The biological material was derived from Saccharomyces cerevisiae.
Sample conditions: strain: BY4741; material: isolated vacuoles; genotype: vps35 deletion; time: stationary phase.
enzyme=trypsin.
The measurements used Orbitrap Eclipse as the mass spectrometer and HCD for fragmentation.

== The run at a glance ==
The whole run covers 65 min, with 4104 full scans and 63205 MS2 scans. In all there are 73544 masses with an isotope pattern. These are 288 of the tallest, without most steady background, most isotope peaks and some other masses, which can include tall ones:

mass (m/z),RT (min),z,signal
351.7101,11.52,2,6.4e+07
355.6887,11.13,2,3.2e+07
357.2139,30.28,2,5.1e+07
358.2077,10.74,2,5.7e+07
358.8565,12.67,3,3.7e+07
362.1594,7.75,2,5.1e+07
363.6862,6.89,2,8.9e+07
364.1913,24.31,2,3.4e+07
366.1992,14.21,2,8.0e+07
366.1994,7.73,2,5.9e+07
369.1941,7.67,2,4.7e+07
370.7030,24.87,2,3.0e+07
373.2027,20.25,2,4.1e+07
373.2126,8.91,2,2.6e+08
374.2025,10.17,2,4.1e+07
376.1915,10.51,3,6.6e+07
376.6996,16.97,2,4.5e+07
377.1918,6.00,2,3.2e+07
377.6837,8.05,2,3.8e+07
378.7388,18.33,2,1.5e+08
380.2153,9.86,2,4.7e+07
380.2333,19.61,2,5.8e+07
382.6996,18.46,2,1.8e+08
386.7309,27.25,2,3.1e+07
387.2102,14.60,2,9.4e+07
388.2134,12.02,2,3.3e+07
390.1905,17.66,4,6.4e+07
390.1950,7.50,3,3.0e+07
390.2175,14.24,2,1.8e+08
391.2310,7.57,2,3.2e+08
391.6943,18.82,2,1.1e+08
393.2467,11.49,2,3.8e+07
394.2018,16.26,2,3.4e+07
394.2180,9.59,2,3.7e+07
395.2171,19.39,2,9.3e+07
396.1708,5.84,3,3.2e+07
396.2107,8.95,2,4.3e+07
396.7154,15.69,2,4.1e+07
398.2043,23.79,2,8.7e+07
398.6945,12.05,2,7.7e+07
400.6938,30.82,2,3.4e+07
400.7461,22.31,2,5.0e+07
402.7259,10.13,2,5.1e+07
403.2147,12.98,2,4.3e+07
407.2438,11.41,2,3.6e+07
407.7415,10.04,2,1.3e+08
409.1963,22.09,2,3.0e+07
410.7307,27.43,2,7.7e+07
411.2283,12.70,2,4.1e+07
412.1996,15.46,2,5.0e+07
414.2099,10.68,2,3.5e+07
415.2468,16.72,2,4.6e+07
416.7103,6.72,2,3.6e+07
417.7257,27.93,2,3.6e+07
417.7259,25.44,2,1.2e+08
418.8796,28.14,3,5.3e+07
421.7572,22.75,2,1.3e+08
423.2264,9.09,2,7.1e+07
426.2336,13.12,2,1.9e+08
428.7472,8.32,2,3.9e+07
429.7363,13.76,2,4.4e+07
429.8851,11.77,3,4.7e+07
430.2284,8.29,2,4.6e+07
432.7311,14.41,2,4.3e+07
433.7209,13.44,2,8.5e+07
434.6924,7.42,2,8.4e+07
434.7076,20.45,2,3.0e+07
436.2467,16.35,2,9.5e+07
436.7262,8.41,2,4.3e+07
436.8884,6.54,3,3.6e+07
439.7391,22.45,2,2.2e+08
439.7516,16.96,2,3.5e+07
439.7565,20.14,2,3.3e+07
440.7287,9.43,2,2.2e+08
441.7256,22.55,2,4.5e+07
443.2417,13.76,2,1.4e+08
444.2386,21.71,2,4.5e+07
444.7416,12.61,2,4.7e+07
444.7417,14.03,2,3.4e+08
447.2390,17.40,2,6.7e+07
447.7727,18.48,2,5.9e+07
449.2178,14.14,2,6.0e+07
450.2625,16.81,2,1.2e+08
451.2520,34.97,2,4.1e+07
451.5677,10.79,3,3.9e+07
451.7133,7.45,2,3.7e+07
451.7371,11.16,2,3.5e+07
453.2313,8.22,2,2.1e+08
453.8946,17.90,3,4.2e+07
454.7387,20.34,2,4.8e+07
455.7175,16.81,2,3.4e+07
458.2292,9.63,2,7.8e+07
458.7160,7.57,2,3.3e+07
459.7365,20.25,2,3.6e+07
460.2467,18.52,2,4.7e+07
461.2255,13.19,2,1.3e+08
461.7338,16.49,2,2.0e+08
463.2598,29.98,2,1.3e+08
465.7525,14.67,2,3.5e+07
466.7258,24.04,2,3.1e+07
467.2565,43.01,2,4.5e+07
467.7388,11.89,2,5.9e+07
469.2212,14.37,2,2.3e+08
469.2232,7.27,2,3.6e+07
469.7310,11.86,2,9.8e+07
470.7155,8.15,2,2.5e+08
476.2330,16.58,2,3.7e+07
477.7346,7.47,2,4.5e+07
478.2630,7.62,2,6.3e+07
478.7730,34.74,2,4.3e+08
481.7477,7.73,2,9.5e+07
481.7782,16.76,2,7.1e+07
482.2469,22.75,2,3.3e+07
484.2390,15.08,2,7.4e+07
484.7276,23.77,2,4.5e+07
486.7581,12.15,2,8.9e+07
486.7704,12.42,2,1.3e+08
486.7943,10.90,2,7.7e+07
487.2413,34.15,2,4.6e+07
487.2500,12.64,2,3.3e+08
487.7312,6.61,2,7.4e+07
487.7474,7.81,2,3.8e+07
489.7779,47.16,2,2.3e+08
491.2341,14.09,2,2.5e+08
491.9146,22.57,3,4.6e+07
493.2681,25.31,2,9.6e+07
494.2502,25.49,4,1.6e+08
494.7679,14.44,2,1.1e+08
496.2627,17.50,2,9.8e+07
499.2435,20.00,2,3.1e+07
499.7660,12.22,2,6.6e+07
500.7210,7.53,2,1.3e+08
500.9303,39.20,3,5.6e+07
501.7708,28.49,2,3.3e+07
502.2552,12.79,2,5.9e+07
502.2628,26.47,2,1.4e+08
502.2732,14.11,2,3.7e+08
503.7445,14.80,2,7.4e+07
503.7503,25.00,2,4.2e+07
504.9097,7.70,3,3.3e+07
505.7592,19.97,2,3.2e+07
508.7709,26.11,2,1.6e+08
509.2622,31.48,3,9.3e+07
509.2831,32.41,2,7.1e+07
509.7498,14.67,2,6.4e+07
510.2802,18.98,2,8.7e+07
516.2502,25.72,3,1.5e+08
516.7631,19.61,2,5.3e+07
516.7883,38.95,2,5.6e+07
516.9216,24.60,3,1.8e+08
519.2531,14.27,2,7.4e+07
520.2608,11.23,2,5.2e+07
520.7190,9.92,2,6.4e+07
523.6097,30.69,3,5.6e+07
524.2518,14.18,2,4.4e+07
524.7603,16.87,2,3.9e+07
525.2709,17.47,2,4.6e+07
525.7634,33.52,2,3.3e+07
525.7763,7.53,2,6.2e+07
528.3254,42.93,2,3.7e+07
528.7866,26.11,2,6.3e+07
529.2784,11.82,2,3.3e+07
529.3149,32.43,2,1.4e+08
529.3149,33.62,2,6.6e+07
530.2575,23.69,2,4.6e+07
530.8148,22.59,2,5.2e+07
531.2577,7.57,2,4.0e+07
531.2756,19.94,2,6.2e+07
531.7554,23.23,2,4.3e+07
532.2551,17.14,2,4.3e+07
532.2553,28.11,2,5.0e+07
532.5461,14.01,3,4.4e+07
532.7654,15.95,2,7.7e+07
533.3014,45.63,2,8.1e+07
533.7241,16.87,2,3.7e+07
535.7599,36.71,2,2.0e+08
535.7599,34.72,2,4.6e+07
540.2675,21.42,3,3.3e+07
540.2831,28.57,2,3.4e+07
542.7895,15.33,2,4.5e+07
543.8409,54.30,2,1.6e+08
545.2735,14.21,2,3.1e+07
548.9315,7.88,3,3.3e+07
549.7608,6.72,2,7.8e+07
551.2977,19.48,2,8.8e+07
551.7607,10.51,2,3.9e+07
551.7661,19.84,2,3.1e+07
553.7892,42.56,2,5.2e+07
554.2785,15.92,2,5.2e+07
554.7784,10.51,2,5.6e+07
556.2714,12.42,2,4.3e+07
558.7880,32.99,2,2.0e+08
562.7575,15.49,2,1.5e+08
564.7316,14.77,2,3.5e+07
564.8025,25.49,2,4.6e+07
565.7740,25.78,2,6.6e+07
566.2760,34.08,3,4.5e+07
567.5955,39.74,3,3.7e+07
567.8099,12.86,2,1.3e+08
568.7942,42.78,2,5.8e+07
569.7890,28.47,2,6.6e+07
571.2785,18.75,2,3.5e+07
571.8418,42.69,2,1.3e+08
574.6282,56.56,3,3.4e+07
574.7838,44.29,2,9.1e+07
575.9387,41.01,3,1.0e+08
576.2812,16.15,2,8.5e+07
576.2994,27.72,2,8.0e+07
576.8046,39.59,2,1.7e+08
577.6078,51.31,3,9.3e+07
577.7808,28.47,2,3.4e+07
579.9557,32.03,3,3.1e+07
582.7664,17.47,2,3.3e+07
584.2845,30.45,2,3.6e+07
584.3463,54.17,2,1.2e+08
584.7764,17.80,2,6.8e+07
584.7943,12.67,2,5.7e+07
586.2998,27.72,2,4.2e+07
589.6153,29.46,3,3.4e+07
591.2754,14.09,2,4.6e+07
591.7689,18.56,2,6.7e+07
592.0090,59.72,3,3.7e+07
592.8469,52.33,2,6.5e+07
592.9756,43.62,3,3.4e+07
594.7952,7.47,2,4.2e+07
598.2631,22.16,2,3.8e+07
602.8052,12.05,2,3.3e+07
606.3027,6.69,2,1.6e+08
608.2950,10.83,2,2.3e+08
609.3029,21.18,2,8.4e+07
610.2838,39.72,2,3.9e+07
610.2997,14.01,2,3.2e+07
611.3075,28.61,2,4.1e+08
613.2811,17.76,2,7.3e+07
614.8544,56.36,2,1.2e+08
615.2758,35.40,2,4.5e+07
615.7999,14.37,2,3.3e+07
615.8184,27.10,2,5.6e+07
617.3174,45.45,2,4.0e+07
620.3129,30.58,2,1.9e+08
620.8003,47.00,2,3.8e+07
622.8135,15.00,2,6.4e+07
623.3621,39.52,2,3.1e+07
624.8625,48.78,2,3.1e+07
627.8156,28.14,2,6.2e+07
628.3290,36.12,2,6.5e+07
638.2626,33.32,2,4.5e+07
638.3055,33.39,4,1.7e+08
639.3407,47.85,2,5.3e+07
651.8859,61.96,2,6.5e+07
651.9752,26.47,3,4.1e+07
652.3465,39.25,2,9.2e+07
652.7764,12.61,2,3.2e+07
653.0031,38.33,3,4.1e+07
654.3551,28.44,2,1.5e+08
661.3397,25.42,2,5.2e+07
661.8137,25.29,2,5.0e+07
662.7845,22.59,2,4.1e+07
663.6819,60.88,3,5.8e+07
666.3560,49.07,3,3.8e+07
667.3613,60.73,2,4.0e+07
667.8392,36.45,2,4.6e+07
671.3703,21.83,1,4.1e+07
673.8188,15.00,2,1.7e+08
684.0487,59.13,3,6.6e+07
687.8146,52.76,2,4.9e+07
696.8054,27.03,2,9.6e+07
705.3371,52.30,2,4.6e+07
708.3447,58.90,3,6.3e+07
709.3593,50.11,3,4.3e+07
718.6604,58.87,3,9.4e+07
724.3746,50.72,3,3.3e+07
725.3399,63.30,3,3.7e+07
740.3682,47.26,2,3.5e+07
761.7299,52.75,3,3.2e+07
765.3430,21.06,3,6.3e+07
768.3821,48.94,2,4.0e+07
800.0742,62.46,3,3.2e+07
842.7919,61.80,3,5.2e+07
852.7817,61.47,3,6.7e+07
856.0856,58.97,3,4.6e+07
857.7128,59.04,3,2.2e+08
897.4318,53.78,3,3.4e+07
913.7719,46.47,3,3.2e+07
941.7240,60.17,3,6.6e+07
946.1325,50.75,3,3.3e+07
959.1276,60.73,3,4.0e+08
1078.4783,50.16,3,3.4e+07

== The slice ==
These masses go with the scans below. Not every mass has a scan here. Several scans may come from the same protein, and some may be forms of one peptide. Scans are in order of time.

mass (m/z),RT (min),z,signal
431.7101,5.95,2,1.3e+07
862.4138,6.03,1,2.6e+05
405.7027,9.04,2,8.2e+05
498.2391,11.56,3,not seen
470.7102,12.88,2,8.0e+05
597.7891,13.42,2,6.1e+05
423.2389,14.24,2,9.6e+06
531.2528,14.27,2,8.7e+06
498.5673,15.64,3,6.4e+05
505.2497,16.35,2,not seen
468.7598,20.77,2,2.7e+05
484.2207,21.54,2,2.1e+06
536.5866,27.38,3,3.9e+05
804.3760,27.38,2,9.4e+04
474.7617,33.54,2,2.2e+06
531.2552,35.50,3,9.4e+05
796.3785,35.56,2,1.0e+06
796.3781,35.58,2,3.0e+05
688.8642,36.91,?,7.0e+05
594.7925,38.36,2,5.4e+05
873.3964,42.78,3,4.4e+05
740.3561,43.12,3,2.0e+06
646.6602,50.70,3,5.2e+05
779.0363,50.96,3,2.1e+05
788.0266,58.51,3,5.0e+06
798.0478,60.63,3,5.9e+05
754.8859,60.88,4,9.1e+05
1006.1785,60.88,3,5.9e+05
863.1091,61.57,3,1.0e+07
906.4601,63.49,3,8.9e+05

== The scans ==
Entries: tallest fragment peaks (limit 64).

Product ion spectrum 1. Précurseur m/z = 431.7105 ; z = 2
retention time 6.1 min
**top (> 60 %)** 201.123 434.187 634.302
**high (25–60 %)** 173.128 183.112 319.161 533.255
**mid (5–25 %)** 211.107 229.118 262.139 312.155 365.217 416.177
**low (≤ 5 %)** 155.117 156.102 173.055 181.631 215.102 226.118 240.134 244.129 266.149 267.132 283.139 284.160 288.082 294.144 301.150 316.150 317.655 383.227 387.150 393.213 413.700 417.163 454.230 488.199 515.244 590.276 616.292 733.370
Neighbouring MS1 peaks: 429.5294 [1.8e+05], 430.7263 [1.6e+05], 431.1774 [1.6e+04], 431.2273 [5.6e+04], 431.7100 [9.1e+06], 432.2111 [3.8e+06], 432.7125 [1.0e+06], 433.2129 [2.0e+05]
Ions assigned: 262.14: y2 +DK; 319.16: y3 +G; 434.19: y4 +D; 533.26: y5 +V; 267.13: y5++; 634.30: y6 +T; 317.66: y6++; 733.37: y7 +V; 229.12: b2 +EV; 244.13: y2-H2O; 301.15: y3-H2O; 416.18: y4-H2O; 417.16: y4-NH3; 515.24: y5-H2O; 616.29: y6-H2O; 211.11: b2-H2O; 312.16: b3-H2O; 201.12: a2; 173.06: internal DG; 215.10: internal VD; 288.08: internal DGD; 316.15: internal TVD; 387.15: internal VDGD
Putative IDs:
- EVTVDGDK (99%)
From: Ypt/Rab-type GTPase YPT7 (YPT7, P32939)

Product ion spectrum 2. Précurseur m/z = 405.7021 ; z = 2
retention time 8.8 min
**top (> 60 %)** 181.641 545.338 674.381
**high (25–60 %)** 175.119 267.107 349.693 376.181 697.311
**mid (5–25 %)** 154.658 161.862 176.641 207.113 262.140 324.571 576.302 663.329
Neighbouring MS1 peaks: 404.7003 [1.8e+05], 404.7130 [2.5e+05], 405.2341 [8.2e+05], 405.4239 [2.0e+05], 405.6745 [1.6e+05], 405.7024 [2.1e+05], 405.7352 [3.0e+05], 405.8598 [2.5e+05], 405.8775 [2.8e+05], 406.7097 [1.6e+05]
Ions assigned: 262.14: y2 +DK; 376.18: y4 +GG; 576.30: y6 +TV; 663.33: y7 +S; 207.11: a2
Putative IDs:
- FSTVGGDK (99%)
From: Peroxisomal catalase A (CTA1, P15202)

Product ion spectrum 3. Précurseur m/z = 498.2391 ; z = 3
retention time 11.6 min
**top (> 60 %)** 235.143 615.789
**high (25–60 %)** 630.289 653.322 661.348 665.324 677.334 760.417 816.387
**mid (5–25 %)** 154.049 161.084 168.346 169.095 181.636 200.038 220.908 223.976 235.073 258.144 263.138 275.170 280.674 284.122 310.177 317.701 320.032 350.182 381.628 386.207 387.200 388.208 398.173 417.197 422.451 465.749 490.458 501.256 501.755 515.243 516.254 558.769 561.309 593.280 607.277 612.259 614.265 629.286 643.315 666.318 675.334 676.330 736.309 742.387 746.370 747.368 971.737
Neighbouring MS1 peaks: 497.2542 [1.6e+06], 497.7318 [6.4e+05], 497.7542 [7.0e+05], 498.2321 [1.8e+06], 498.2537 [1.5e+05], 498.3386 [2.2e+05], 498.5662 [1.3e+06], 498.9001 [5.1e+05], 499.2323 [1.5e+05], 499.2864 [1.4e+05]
Ions assigned: 310.18: y2 +YK; 653.32: y5 +SQQ; 816.39: y6 +Y; 501.26: y7++ +K(+57.02); 558.77: y8++ +D; 615.79: y9++ +N; 665.32: y10++ +V; 263.14: b2 +YV; 677.33: b5 +NDK(+57.02); 607.28: y9-NH3++; 235.14: a2
Putative IDs:
- YVNDK(+57.02)YSQQYK (75%)
- anything else (25%)
From: Ypt/Rab-type GTPase YPT7 (YPT7, P32939), if the peptide is right

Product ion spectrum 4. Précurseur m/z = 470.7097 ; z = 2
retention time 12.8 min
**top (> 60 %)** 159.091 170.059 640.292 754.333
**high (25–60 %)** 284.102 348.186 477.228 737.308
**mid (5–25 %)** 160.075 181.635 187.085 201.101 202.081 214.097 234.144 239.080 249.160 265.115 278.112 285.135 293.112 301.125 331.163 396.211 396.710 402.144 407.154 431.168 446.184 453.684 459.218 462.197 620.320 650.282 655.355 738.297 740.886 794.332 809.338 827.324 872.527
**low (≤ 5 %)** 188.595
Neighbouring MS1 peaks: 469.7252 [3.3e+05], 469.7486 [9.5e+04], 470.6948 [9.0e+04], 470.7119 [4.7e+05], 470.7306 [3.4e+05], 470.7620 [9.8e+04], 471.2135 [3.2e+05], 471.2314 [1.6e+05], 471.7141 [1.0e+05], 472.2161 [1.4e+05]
Ions assigned: 234.14: y2 +SK; 348.19: y3 +N; 477.23: y4 +E; 640.29: y5 +Y; 754.33: y6 +N; 301.13: b2 +WN; 331.16: y3-NH3; 459.22: y4-H2O; 737.31: y6-NH3; 284.10: b2-NH3; 446.18: b3-H2O; 462.20: p-NH3++; 202.08: internal NS; 265.12: internal YE-CO; 278.11: internal NY; 293.11: internal YE; 407.15: internal NYE; 159.09: Imm-W
Putative IDs:
- WNYENSK (99%)
From: Mitochondrial outer membrane protein OM45 (OM45, P16547)

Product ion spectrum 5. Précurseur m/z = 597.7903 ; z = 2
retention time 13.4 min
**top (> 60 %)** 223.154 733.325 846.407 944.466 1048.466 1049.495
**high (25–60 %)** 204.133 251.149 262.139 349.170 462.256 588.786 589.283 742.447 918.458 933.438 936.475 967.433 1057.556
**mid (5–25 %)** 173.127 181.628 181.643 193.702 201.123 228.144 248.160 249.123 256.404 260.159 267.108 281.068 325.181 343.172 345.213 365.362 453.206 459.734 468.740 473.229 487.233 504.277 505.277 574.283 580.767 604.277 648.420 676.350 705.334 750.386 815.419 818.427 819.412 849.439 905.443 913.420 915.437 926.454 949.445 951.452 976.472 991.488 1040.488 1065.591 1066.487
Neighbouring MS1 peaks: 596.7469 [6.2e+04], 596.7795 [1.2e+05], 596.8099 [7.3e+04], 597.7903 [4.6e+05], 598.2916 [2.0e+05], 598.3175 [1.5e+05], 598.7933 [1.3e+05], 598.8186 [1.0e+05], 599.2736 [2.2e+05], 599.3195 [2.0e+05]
Ions assigned: 262.14: y2 +DK; 349.17: y3 +S; 462.26: y4 +L; 705.33: y6 +NE; 967.43: y8 +DF; 228.14: b2 +AR; 343.17: b3 +D; 604.28: b5 +FN; 733.33: b6 +E; 846.41: b7 +L; 933.44: b8 +S; 1048.47: b9 +D; 905.44: a8; 588.79: p-H2O++; 589.28: p-H2O++ M+1
Putative IDs:
- ARDFNELSDK (99%)
From: Mitochondrial outer membrane protein OM45 (OM45, P16547)

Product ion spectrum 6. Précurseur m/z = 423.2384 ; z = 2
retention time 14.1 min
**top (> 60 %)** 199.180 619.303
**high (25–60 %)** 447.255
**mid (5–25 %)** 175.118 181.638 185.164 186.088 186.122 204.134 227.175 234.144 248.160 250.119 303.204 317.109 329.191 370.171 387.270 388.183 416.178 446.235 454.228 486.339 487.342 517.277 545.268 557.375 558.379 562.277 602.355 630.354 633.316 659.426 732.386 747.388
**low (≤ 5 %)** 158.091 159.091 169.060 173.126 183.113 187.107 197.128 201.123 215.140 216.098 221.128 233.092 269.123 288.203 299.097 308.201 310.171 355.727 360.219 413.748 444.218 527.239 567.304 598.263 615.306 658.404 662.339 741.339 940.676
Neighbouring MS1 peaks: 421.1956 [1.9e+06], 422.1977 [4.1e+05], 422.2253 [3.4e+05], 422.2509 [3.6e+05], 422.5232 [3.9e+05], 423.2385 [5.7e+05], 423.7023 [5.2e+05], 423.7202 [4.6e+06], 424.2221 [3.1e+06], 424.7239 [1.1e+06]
Ions assigned: 204.13: y2 +GK; 303.20: y3 +V; 360.22: y4 +G; 447.26: y5 +S; 562.28: y6 +D; 619.30: y7 +G; 732.39: y8 +L; 227.18: b2 +IL; 186.12: y2-H2O; 187.11: y2-NH3; 199.18: a2; 317.11: internal GDSG
Putative IDs:
- ILGDSGVGK (50%)
- LIGDSGVGK (50%)
From: Ypt/Rab-type GTPase YPT7 (YPT7, P32939) (or a close relative)

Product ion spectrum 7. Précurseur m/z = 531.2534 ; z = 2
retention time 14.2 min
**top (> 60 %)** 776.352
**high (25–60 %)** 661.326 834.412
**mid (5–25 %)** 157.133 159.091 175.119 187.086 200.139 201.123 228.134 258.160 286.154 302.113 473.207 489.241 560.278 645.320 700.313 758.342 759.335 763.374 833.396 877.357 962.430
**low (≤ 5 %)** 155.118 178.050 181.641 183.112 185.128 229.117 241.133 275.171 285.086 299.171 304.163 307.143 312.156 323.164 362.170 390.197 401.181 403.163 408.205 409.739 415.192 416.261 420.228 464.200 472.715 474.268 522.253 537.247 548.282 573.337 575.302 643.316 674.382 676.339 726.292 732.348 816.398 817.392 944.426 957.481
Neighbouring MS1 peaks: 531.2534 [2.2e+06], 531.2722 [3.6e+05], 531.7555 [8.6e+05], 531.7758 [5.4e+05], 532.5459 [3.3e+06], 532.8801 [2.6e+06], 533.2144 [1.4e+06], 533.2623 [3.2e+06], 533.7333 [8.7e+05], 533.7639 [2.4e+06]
Ions assigned: 175.12: y1 +R; 304.16: y2 +E; 489.24: y4 +GQ; 560.28: y5 +A; 661.33: y6 +T; 776.35: y7 +D; 962.43: y8 +W; 286.15: b2 +VW; 401.18: b3 +D; 758.34: b7; 415.19: y3-NH3; 643.32: y6-H2O; 944.43: y8-H2O; 472.72: y8-H2O++; 473.21: y8-NH3++; 258.16: a2; 522.25: p-H2O++; 302.11: internal WD; 403.16: internal WDT; 159.09: Imm-W
Putative IDs:
- VWDTAGQER (99%)
From: Ypt/Rab-type GTPase YPT7 (YPT7, P32939)

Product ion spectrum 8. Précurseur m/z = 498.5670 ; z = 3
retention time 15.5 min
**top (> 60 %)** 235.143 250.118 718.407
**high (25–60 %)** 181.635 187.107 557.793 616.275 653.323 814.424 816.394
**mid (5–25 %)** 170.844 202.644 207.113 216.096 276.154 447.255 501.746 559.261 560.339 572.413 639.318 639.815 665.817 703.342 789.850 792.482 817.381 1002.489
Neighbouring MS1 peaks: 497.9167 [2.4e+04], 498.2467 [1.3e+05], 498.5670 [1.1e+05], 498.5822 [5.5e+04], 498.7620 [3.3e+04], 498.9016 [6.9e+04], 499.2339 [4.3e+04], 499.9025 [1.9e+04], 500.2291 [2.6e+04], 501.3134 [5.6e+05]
Ions assigned: 653.32: y5; 816.39: y6 +Y; 1002.49: y7 +K(+58.01); 501.75: y7++; 559.26: y8++ +D; 616.28: y9++ +N; 665.82: y10++ +V; 235.14: a2
Putative IDs:
- YVNDK(+58.01)YSQQYK (75%)
- anything else (25%)
From: Ypt/Rab-type GTPase YPT7 (YPT7, P32939), if the peptide is right

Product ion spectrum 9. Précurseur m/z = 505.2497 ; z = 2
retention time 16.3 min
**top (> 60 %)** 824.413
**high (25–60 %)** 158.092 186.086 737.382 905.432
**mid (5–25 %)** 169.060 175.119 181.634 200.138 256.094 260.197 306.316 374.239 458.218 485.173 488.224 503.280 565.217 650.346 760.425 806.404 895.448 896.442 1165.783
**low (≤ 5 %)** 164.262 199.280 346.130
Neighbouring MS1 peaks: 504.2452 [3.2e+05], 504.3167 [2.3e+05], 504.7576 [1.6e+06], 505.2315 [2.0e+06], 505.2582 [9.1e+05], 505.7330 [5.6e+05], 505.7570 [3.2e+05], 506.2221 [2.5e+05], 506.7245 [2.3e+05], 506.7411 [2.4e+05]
Ions assigned: 260.20: y2 +IK; 374.24: y3 +N; 503.28: y4 +E; 650.35: y5 +F; 737.38: y6 +S; 824.41: y7 +S; 895.45: y8 +A; 186.09: b2 +NA; 806.40: y7-H2O; 169.06: b2-NH3; 256.09: b3-NH3; 158.09: a2
Putative IDs:
- NASSFENIK (99%)
From: Ypt/Rab-type GTPase YPT7 (YPT7, P32939)

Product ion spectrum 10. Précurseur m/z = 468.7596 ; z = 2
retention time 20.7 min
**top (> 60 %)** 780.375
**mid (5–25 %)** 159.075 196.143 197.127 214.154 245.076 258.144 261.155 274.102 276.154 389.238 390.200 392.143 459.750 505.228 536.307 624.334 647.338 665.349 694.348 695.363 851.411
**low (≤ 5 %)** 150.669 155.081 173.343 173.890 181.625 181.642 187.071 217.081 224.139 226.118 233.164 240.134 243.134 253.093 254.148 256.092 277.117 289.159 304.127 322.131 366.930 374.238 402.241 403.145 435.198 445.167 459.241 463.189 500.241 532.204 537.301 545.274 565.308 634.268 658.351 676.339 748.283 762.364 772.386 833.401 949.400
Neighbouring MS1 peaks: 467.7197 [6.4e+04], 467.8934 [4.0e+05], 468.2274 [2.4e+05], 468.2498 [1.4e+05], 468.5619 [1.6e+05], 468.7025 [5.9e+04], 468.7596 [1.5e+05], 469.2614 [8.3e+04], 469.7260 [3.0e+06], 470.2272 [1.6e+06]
Ions assigned: 261.16: y2 +NK; 374.24: y3 +L; 537.30: y4 +Y; 624.33: y5 +S; 695.36: y6 +A; 224.14: b2-H2O; 545.27: b5-H2O; 658.35: b6-H2O; 772.39: b7-H2O; 214.15: a2; 459.75: p-H2O++
Putative IDs:
- QLASYLNK (90%)
From: Apurinic-apyrimidinic endonuclease 1 (APN1, P22936)

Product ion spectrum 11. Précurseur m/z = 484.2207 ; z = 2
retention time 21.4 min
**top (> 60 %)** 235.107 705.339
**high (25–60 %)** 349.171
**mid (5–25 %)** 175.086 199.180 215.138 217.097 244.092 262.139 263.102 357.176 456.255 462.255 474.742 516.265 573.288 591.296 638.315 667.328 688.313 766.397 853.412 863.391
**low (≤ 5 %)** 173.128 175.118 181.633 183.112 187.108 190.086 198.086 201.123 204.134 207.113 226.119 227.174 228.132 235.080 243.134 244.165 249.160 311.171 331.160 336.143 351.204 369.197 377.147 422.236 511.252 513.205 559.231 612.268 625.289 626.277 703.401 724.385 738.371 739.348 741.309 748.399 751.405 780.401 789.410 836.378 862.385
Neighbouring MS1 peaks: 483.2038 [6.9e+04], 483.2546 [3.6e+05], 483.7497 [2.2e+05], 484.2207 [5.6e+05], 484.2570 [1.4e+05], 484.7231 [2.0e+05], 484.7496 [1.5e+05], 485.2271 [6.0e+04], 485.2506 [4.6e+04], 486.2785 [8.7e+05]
Compared with scan 5, the neutral mass is about 227.14 Da lighter. The peaks in common include scan 5's y2, y3, y4 and y6. Moved by the same mass: scan 5's b5 to 377.15 (b3 here).
Ions assigned: 262.14: y2 +DK; 349.17: y3 +S; 462.26: y4 +L; 591.30: y5 +E; 705.34: y6 +N; 263.10: b2 +DF; 377.15: b3 +N; 331.16: y3-H2O; 573.29: y5-H2O; 688.31: y6-NH3; 235.11: a2; 173.13: internal LS-CO; 183.11: internal LS-H2O; 201.12: internal LS; 215.14: internal EL-CO; 243.13: internal EL; 244.09: internal NE; 357.18: internal NEL
Putative IDs:
- DFNELSDK (99%)
From: Mitochondrial outer membrane protein OM45 (OM45, P16547)

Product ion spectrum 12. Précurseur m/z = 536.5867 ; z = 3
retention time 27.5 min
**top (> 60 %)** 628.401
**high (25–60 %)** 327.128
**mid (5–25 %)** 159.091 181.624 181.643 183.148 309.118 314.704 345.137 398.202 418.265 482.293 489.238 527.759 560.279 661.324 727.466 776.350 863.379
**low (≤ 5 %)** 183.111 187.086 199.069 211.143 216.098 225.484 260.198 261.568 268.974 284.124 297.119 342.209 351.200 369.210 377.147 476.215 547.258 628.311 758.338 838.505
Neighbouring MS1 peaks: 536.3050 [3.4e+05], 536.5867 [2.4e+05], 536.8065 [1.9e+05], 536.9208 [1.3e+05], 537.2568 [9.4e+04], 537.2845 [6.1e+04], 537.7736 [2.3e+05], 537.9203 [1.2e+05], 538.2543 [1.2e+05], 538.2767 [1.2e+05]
Against scan 7, this peptide measures about 546.25 Da heavier. The peaks in common include scan 7's y4, y5, y6 and y7.
Ions assigned: 489.24: y4; 560.28: y5 +A; 661.32: y6 +T; 776.35: y7 +D; 547.26: b5; 758.34: y7-H2O; 628.31: b6-H2O; 159.09: Imm-W
Putative IDs:
- VATM(+15.99)QVWDTAGQER (90%)
From: Ypt/Rab-type GTPase YPT7 (YPT7, P32939)
Likely interfering peptide: ESQVPISALK, charge 2, m/z 536.30; its peaks: 260.20: y2; 345.14: b3; 418.27: y4; 628.40: y6; 727.47: y7

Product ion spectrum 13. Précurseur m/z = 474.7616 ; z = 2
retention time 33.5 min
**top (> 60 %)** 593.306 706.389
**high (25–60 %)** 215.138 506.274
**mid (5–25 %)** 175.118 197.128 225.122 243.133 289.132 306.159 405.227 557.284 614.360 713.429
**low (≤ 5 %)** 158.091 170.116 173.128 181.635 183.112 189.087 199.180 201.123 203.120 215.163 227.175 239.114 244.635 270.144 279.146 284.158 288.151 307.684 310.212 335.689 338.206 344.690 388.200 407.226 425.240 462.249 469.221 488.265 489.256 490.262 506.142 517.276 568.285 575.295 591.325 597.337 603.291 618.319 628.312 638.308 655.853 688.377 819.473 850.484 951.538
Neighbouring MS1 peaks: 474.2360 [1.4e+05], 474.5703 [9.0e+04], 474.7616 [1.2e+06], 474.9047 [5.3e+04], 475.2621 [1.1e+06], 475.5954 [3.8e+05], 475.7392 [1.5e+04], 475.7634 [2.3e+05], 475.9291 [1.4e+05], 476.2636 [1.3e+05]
Ions assigned: 175.12: y1 +R; 306.16: y2 +M; 405.23: y3 +V; 506.27: y4 +T; 593.31: y5 +S; 706.39: y6 +L; 819.47: y7 +L; 243.13: b2 +EL; 158.09: y1-NH3; 289.13: y2-NH3; 388.20: y3-NH3; 488.27: y4-H2O; 244.64: y4-H2O++; 575.30: y5-H2O; 288.15: y5-H2O++; 688.38: y6-H2O; 344.69: y6-H2O++; 225.12: b2-H2O; 338.21: b3-H2O; 425.24: b4-H2O; 215.14: a2; 173.13: internal LS-CO; 183.11: internal LS-H2O; 189.09: internal ST; 199.18: internal LL-CO; 201.12: internal LS; 227.18: internal LL
Putative IDs:
- ELLSTVMR (99%)
From: Mitochondrial outer membrane protein OM45 (OM45, P16547)

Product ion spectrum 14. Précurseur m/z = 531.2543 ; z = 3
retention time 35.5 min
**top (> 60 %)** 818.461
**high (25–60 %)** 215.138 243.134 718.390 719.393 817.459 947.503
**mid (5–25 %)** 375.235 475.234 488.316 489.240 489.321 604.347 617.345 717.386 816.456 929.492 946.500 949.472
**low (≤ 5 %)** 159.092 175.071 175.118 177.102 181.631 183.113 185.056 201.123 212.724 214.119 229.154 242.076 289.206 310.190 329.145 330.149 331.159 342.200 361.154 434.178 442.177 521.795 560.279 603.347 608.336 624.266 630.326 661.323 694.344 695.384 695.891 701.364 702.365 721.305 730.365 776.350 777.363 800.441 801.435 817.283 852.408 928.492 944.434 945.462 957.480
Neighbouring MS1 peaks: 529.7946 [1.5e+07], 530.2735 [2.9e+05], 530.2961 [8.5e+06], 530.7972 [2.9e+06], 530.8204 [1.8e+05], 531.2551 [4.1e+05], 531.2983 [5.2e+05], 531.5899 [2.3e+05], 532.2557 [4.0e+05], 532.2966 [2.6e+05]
Against scan 12, this peptide measures about 16.00 Da lighter. Recurring here: that scan's y4, y5, y6 and y7.
Ions assigned: 175.12: y1 +R; 489.24: y4 +GQE; 560.28: y5 +A; 661.32: y6 +T; 776.35: y7 +D; 630.33: b6; 159.09: Imm-W
Putative IDs:
- VATMQVWDTAGQER (90%)
From: Ypt/Rab-type GTPase YPT7 (YPT7, P32939)
Likely interfering peptide: IEVNDLSLR, charge 2, m/z 529.79; its peaks: 243.13: b2; 342.20: b3; 375.24: y3; 488.32: y4; 603.35: y5; 717.39: y6; 816.46: y7

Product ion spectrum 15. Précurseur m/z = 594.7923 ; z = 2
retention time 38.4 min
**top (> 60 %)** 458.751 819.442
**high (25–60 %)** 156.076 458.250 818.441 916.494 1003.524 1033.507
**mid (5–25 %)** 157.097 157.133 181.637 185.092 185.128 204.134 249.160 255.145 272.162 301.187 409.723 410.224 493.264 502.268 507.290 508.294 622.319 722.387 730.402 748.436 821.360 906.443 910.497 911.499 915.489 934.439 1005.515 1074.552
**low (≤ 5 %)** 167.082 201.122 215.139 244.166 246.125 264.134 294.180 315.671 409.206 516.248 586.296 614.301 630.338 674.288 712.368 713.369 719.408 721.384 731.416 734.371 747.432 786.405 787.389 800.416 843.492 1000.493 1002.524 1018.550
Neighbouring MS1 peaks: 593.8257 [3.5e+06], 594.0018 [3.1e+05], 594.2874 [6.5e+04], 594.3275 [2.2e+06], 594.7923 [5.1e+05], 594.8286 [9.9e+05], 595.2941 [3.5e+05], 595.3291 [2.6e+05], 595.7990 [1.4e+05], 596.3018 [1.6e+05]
Ions assigned: 156.08: y1 +H; 255.15: y2 +V; 674.29: b5; 821.36: b6 +F; 934.44: b7 +L; 1033.51: b8 +V; 246.13: a2; 906.44: a7; 1005.52: a8
Putative IDs:
- SWRDEFLVH (95%)
From: Ypt/Rab-type GTPase YPT7 (YPT7, P32939)

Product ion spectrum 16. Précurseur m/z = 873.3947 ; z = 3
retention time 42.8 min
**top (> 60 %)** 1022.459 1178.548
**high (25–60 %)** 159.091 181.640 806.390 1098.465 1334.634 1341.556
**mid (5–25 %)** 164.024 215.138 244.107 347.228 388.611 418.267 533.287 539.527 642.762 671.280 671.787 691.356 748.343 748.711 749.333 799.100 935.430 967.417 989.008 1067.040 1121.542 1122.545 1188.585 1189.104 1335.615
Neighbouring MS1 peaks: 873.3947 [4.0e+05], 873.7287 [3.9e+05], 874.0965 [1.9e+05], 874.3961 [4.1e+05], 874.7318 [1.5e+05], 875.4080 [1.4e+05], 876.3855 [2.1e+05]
Ions assigned: 347.23: y3 +SIK; 418.27: y4 +A; 533.29: y5 +D; 691.36: y7 +TG; 806.39: y8 +D; 935.43: y9 +E; 1022.46: y10 +S; 1121.54: y11 +V; 1178.55: y12 +G; 1334.63: y14 +GV; 967.42: b9; 1098.47: b10 +M; 642.76: b11++ +W; 1341.56: b12 +G; 671.28: b12++; 749.33: b14++ +VG; 748.34: b7-H2O; 244.11: internal WG; 159.09: Imm-W; 671.79: b12++ M+1; 1122.55: y11 M+1
Putative IDs:
- DINNHATSNMWGVGVSEDTGDASIK (99%)
From: 2-isopropylmalate synthase 2, mitochondrial (LEU9, Q12166)

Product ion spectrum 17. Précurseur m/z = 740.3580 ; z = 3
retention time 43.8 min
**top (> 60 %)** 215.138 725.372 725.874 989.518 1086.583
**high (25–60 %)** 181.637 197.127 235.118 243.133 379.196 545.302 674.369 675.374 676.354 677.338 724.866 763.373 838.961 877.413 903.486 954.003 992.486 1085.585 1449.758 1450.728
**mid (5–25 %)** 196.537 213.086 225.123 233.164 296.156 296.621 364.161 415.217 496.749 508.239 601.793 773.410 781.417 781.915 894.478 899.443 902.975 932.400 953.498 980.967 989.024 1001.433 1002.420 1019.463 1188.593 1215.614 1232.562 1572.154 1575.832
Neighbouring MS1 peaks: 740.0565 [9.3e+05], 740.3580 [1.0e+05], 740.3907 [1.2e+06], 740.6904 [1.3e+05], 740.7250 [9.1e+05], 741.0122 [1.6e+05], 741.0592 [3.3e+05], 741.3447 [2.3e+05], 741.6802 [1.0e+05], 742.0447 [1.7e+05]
Ions assigned: -
Putative IDs: unidentified

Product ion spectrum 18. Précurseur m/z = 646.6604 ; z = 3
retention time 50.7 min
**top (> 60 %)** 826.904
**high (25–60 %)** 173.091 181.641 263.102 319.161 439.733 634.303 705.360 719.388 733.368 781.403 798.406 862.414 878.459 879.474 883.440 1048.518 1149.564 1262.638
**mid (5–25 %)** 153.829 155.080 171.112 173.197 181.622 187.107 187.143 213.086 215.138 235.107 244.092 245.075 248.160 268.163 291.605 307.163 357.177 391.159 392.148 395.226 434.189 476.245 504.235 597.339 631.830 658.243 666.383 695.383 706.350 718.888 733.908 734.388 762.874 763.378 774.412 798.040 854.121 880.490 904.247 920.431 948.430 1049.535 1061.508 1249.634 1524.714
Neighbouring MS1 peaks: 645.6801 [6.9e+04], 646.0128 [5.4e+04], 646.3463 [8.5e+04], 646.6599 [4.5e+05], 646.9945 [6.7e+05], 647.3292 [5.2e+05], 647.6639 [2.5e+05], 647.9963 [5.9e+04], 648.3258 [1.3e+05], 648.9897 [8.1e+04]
Compared with scan 1, the neutral mass is about 1075.55 Da heavier. Shared peaks include scan 1's y3, y4, y6 and y7.
Ions assigned: 319.16: y3 +GDK; 434.19: y4 +D; 634.30: y6 +TV; 733.37: y7 +V; 862.41: y8 +E; 1048.52: y9 +K(+58.01); 1149.56: y10 +T; 1262.64: y11 +L; 631.83: y11++; 705.36: y12++ +F; 1524.71: y13 +D; 762.87: y13++; 798.41: y14++ +A; 826.90: y15++ +G; 883.44: y16++ +I; 173.09: b2 +AT; 155.08: b2-H2O; 268.16: b3-H2O; 171.11: internal IG; 187.14: internal TI-CO; 215.14: internal TI; 235.11: internal DF-CO; 244.09: internal GAD; 263.10: internal DF; 357.18: internal IGAD; 391.16: internal GADF; 763.38: y13++ M+1
Putative IDs:
- ATIGADFLTK(+58.01)EVTVDGDK (75%)
- anything else (25%)
From: Ypt/Rab-type GTPase YPT7 (YPT7, P32939), if the peptide is right

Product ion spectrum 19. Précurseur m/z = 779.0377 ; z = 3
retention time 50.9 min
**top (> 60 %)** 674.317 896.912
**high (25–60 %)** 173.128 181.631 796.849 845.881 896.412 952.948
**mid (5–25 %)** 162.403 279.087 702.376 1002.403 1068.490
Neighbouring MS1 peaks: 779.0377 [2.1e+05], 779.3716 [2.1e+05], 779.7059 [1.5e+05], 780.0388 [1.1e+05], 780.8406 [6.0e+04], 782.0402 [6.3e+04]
Ions assigned: 674.32: y11++; 845.88: y14++ +VED; 896.41: y15++ +T; 952.95: y16++ +I; 173.13: a2; 896.91: y15++ M+1
Putative IDs:
- SITEITVEDPNEAFDDLRDR (60%)
- anything else (40%)
From: Histone acetyltransferase type B catalytic subunit (HAT1, Q12341), if the peptide is right

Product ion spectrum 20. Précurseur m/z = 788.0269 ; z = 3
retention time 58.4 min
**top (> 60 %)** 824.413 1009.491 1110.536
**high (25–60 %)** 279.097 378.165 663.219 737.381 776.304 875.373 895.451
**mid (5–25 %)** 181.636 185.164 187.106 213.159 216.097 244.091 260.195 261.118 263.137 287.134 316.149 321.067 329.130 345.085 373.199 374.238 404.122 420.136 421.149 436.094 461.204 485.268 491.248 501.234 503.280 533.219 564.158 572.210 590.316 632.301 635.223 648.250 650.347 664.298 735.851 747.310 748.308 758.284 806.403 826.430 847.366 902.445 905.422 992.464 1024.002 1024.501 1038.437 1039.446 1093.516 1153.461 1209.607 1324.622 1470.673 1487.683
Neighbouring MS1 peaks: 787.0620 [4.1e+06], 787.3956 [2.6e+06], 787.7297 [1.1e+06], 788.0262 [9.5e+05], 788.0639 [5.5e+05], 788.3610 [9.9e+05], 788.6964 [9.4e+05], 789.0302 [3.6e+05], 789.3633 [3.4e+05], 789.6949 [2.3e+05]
Relative to scan 9, this peptide measures about 1352.57 Da heavier. Recurring here: that scan's y2, y3, y4, y5, y6, y7 and y8.
Ions assigned: 260.20: y2 +IK; 374.24: y3 +N; 503.28: y4 +E; 650.35: y5 +F; 737.38: y6 +S; 824.41: y7 +S; 895.45: y8 +A; 1009.49: y9 +N; 1110.54: y10 +T; 1209.61: y11 +V; 1324.62: y12 +D; 1487.68: y13 +Y; 244.09: b3 +GAD; 404.12: b4 +C(+57.02); 564.16: b5 +C(+57.02); 663.22: b6 +V; 776.30: b7 +L; 875.37: b8 +V; 1038.44: b9 +Y; 1153.46: b10 +D; 485.27: y4-H2O; 806.40: y7-H2O; 992.46: y9-NH3; 1093.52: y10-NH3; 1470.67: y13-NH3; 758.28: b7-H2O; 216.10: a3; 635.22: a6; 748.31: a7; 185.16: internal VL-CO; 213.16: internal VL; 263.14: internal VY; 279.10: internal YD; 287.13: internal TNA; 316.15: internal DVT; 321.07: internal C(+57.02)C(+57.02); 378.17: internal VYD; 420.14: internal C(+57.02)C(+57.02)V; 436.09: internal DC(+57.02)C(+57.02); 491.25: internal LVYD; 533.22: internal C(+57.02)C(+57.02)VL; 1039.45: b9 M+1
Putative IDs:
- GADC(+57.02)C(+57.02)VLVYDVTNASSFENIK (99%)
From: Ypt/Rab-type GTPase YPT7 (YPT7, P32939)

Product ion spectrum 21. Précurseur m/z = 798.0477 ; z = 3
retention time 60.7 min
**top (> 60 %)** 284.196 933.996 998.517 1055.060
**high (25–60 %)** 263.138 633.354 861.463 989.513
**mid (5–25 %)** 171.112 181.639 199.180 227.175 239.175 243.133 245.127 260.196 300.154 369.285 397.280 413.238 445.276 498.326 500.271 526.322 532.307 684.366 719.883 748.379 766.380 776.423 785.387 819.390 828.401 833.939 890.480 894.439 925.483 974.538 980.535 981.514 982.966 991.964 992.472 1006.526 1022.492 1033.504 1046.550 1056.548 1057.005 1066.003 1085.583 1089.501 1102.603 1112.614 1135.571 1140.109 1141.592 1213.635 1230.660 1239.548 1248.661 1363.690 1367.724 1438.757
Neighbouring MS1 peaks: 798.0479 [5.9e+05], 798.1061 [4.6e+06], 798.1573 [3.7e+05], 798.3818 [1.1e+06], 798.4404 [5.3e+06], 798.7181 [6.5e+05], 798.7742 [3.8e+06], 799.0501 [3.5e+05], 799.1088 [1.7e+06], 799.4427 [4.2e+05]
Ions assigned: 263.14: y2 +PF; 1033.50: b8; 828.40: b14++; 991.96: b17++ +PET; 245.13: y2-H2O; 819.39: b14-H2O++; 982.97: b17-H2O++; 1057.01: b18-NH3++; 992.47: b17++ M+1
Putative IDs:
- SWRDEFLVHANVNSPETFPF (60%)
- anything else (40%)
From: Ypt/Rab-type GTPase YPT7 (YPT7, P32939), if the peptide is right

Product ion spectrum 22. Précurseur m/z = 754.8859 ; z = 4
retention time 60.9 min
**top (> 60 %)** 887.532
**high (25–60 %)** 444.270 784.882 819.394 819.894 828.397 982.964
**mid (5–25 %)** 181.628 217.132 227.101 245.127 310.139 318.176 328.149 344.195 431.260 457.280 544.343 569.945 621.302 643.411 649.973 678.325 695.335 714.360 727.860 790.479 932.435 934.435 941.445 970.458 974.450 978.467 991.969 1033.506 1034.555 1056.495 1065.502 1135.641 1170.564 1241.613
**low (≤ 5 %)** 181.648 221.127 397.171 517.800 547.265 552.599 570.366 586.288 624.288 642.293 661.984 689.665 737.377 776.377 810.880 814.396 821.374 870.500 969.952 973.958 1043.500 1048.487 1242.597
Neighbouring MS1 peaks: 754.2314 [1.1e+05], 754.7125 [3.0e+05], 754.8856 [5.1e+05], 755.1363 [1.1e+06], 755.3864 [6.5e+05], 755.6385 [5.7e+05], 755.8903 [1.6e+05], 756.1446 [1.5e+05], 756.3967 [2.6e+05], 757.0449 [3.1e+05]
Ions assigned: 318.18: y3 +GNK; 431.26: y4 +L; 544.34: y5 +I; 643.41: y6 +V; 790.48: y7 +F; 887.53: y8 +P; 444.27: y8++; 517.80: y9++ +F; 1135.64: y10 +T; 934.44: b7; 1033.51: b8 +V; 1170.56: b9 +H; 1241.61: b10 +A; 621.30: b10++; 678.33: b11++ +N; 727.86: b12++ +V; 784.88: b13++ +N; 828.40: b14++ +S; 552.60: b14+++; 941.45: b16++ +PE; 991.97: b17++ +T; 1065.50: b18++ +F; 870.50: y8-NH3; 819.39: b14-H2O++; 932.44: b16-H2O++; 982.96: b17-H2O++; 1056.50: b18-H2O++; 217.13: internal FP-CO; 227.10: internal PE; 245.13: internal FP; 310.14: internal PET-H2O; 328.15: internal PET; 344.20: internal PFV; 457.28: internal PFVI; 570.37: internal PFVIL; 819.89: b14-H2O++ M+1
Putative IDs:
- SWRDEFLVHANVNSPETFPFVILGNK (99%)
From: Ypt/Rab-type GTPase YPT7 (YPT7, P32939)

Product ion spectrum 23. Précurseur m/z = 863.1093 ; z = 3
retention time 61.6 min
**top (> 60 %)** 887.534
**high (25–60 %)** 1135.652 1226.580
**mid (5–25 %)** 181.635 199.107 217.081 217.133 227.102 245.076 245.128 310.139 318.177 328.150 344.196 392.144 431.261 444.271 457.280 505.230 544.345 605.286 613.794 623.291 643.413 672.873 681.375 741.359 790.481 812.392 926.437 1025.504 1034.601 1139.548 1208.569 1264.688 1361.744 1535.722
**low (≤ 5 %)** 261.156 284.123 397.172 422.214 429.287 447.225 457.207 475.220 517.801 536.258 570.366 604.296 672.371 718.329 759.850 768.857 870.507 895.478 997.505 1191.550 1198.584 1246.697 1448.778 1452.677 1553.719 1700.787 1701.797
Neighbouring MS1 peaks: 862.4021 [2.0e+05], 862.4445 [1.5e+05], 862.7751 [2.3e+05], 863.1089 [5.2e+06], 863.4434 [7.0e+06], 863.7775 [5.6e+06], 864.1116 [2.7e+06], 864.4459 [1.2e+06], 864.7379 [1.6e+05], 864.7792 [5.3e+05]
Against scan 22, this peptide measures about 429.21 Da lighter. The peaks in common include scan 22's y4, y5, y6, y7, y8, y8++, y9++ and y10. Moved by the same mass, divided by the ion's charge: scan 22's b7 to 505.23 (b4 here), b8 to 604.30 (b5 here), b9 to 741.36 (b6 here), b10 to 812.39 (b7 here), b14++ to 613.79 (b11++ here).
Ions assigned: 261.16: y2 +NK; 318.18: y3 +G; 431.26: y4 +L; 544.35: y5 +I; 643.41: y6 +V; 790.48: y7 +F; 887.53: y8 +P; 444.27: y8++; 1034.60: y9 +F; 517.80: y9++; 1135.65: y10 +T; 1264.69: y11 +E; 1361.74: y12 +P; 681.38: y12++; 1448.78: y13 +S; 245.08: b2 +DE; 392.14: b3 +F; 505.23: b4 +L; 604.30: b5 +V; 741.36: b6 +H; 812.39: b7 +A; 926.44: b8 +N; 1025.50: b9 +V; 1139.55: b10 +N; 1226.58: b11 +S; 613.79: b11++; 1452.68: b13 +PE; 1553.72: b14 +T; 1700.79: b15 +F; 870.51: y8-NH3; 672.37: y12-H2O++; 1208.57: b11-H2O; 605.29: b11-NH3++; 718.33: b13-NH3++; 1535.72: b14-H2O; 768.86: b14-NH3++; 217.08: a2; 997.51: a9; 1198.58: a11; 199.11: internal PE-CO; 217.13: internal FP-CO; 227.10: internal PE; 245.13: internal FP; 310.14: internal PET-H2O; 328.15: internal PET; 344.20: internal PFV; 422.21: internal VHAN; 457.28: internal PFVI; 475.22: internal PETF; 570.37: internal PFVIL; 672.87: y12-H2O++ M+1; 1701.80: b15 M+1
Putative IDs:
- DEFLVHANVNSPETFPFVILGNK (99%)
From: Ypt/Rab-type GTPase YPT7 (YPT7, P32939)

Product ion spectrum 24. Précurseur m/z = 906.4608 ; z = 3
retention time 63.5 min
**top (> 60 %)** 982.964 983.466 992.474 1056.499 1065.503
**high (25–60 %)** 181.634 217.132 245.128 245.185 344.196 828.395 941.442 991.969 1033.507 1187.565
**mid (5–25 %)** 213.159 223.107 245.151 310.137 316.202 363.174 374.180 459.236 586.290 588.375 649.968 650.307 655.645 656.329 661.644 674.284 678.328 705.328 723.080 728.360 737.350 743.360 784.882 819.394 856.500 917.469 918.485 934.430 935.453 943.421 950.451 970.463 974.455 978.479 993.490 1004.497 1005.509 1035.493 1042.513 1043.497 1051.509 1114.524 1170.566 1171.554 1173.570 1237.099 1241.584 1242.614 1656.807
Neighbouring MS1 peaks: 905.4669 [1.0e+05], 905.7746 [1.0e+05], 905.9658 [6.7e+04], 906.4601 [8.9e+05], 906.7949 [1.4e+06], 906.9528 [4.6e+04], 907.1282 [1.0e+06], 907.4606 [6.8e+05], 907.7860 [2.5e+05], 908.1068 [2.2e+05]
Relative to scan 22, this peptide measures about 299.15 Da lighter. Shared peaks include that scan's b8, b9, b11++, b13++, b14++, b16++, b17++ and b18++. Moved by the same mass: that scan's y5 to 245.19 (y2 here), y8 to 588.38 (y5 here).
Ions assigned: 245.19: y2 +IL; 588.38: y5 +PFV; 674.28: b5; 1033.51: b8 +FLV; 1170.57: b9 +H; 678.33: b11++ +AN; 784.88: b13++ +VN; 828.40: b14++ +S; 941.44: b16++ +PE; 991.97: b17++ +T; 1065.50: b18++ +F; 1187.57: b20++ +PF; 1237.10: b21++ +V; 819.39: b14-H2O++; 982.96: b17-H2O++; 1056.50: b18-H2O++; 1005.51: a8; 213.16: internal LV; 217.13: internal FP-CO; 245.13: internal FP; 344.20: internal PFV; 983.47: b17-H2O++ M+1; 992.47: b17++ M+1
Putative IDs:
- SWRDEFLVHANVNSPETFPFVIL (99%)
From: Ypt/Rab-type GTPase YPT7 (YPT7, P32939)

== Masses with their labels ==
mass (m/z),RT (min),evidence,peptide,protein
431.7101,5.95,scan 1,EVTVDGDK,YPT7
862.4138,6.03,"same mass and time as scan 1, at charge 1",EVTVDGDK,YPT7
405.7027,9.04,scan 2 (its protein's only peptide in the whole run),FSTVGGDK,CTA1 (rests on one peptide)
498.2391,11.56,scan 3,YVNDK(+57.02)YSQQYK (uncertain),"YPT7, if the peptide is right"
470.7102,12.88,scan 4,WNYENSK,OM45
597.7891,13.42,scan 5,ARDFNELSDK,OM45
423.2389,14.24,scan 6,ILGDSGVGK (I or L uncertain),YPT7 (or a close relative)
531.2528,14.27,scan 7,VWDTAGQER,YPT7
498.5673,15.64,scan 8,YVNDK(+58.01)YSQQYK (uncertain),"YPT7, if the peptide is right"
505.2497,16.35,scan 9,NASSFENIK,YPT7
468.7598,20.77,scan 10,QLASYLNK,APN1
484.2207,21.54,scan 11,DFNELSDK,OM45
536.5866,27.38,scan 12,VATM(+15.99)QVWDTAGQER,YPT7
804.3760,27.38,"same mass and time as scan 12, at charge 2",VATM(+15.99)QVWDTAGQER,YPT7
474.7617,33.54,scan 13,ELLSTVMR,OM45
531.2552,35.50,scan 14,VATMQVWDTAGQER,YPT7
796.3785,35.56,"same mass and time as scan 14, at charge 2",VATMQVWDTAGQER,YPT7
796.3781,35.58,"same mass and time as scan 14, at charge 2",VATMQVWDTAGQER,YPT7
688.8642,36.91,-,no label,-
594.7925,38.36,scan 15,SWRDEFLVH,YPT7
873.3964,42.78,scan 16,DINNHATSNMWGVGVSEDTGDASIK,LEU9
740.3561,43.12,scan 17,no label,-
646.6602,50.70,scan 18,ATIGADFLTK(+58.01)EVTVDGDK (uncertain),"YPT7, if the peptide is right"
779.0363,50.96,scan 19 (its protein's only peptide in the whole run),SITEITVEDPNEAFDDLRDR (uncertain),"HAT1, if the peptide is right (rests on one peptide)"
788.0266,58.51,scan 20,GADC(+57.02)C(+57.02)VLVYDVTNASSFENIK,YPT7
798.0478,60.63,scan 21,SWRDEFLVHANVNSPETFPF (uncertain),"YPT7, if the peptide is right"
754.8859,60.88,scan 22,SWRDEFLVHANVNSPETFPFVILGNK,YPT7
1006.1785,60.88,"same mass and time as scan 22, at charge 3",SWRDEFLVHANVNSPETFPFVILGNK,YPT7
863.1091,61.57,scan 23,DEFLVHANVNSPETFPFVILGNK,YPT7
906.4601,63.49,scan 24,SWRDEFLVHANVNSPETFPFVIL,YPT7

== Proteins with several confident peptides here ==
- Scans 1, 6, 7, 9, 12, 14, 15, 20, 22, 23 and 24: 10 peptides of Ypt/Rab-type GTPase YPT7 (YPT7, P32939). These scans cover residues 13-21, 49-70 and 81-127 of its 208 residues. 1 of the peptides could also come from a close relative. Scans 3, 8, 18 and 21 may belong here too.
- Scans 4, 5, 11 and 13: 4 peptides of Mitochondrial outer membrane protein OM45 (OM45, P16547). These scans cover residues 153-160, 179-188 and 305-311 of its 393 residues.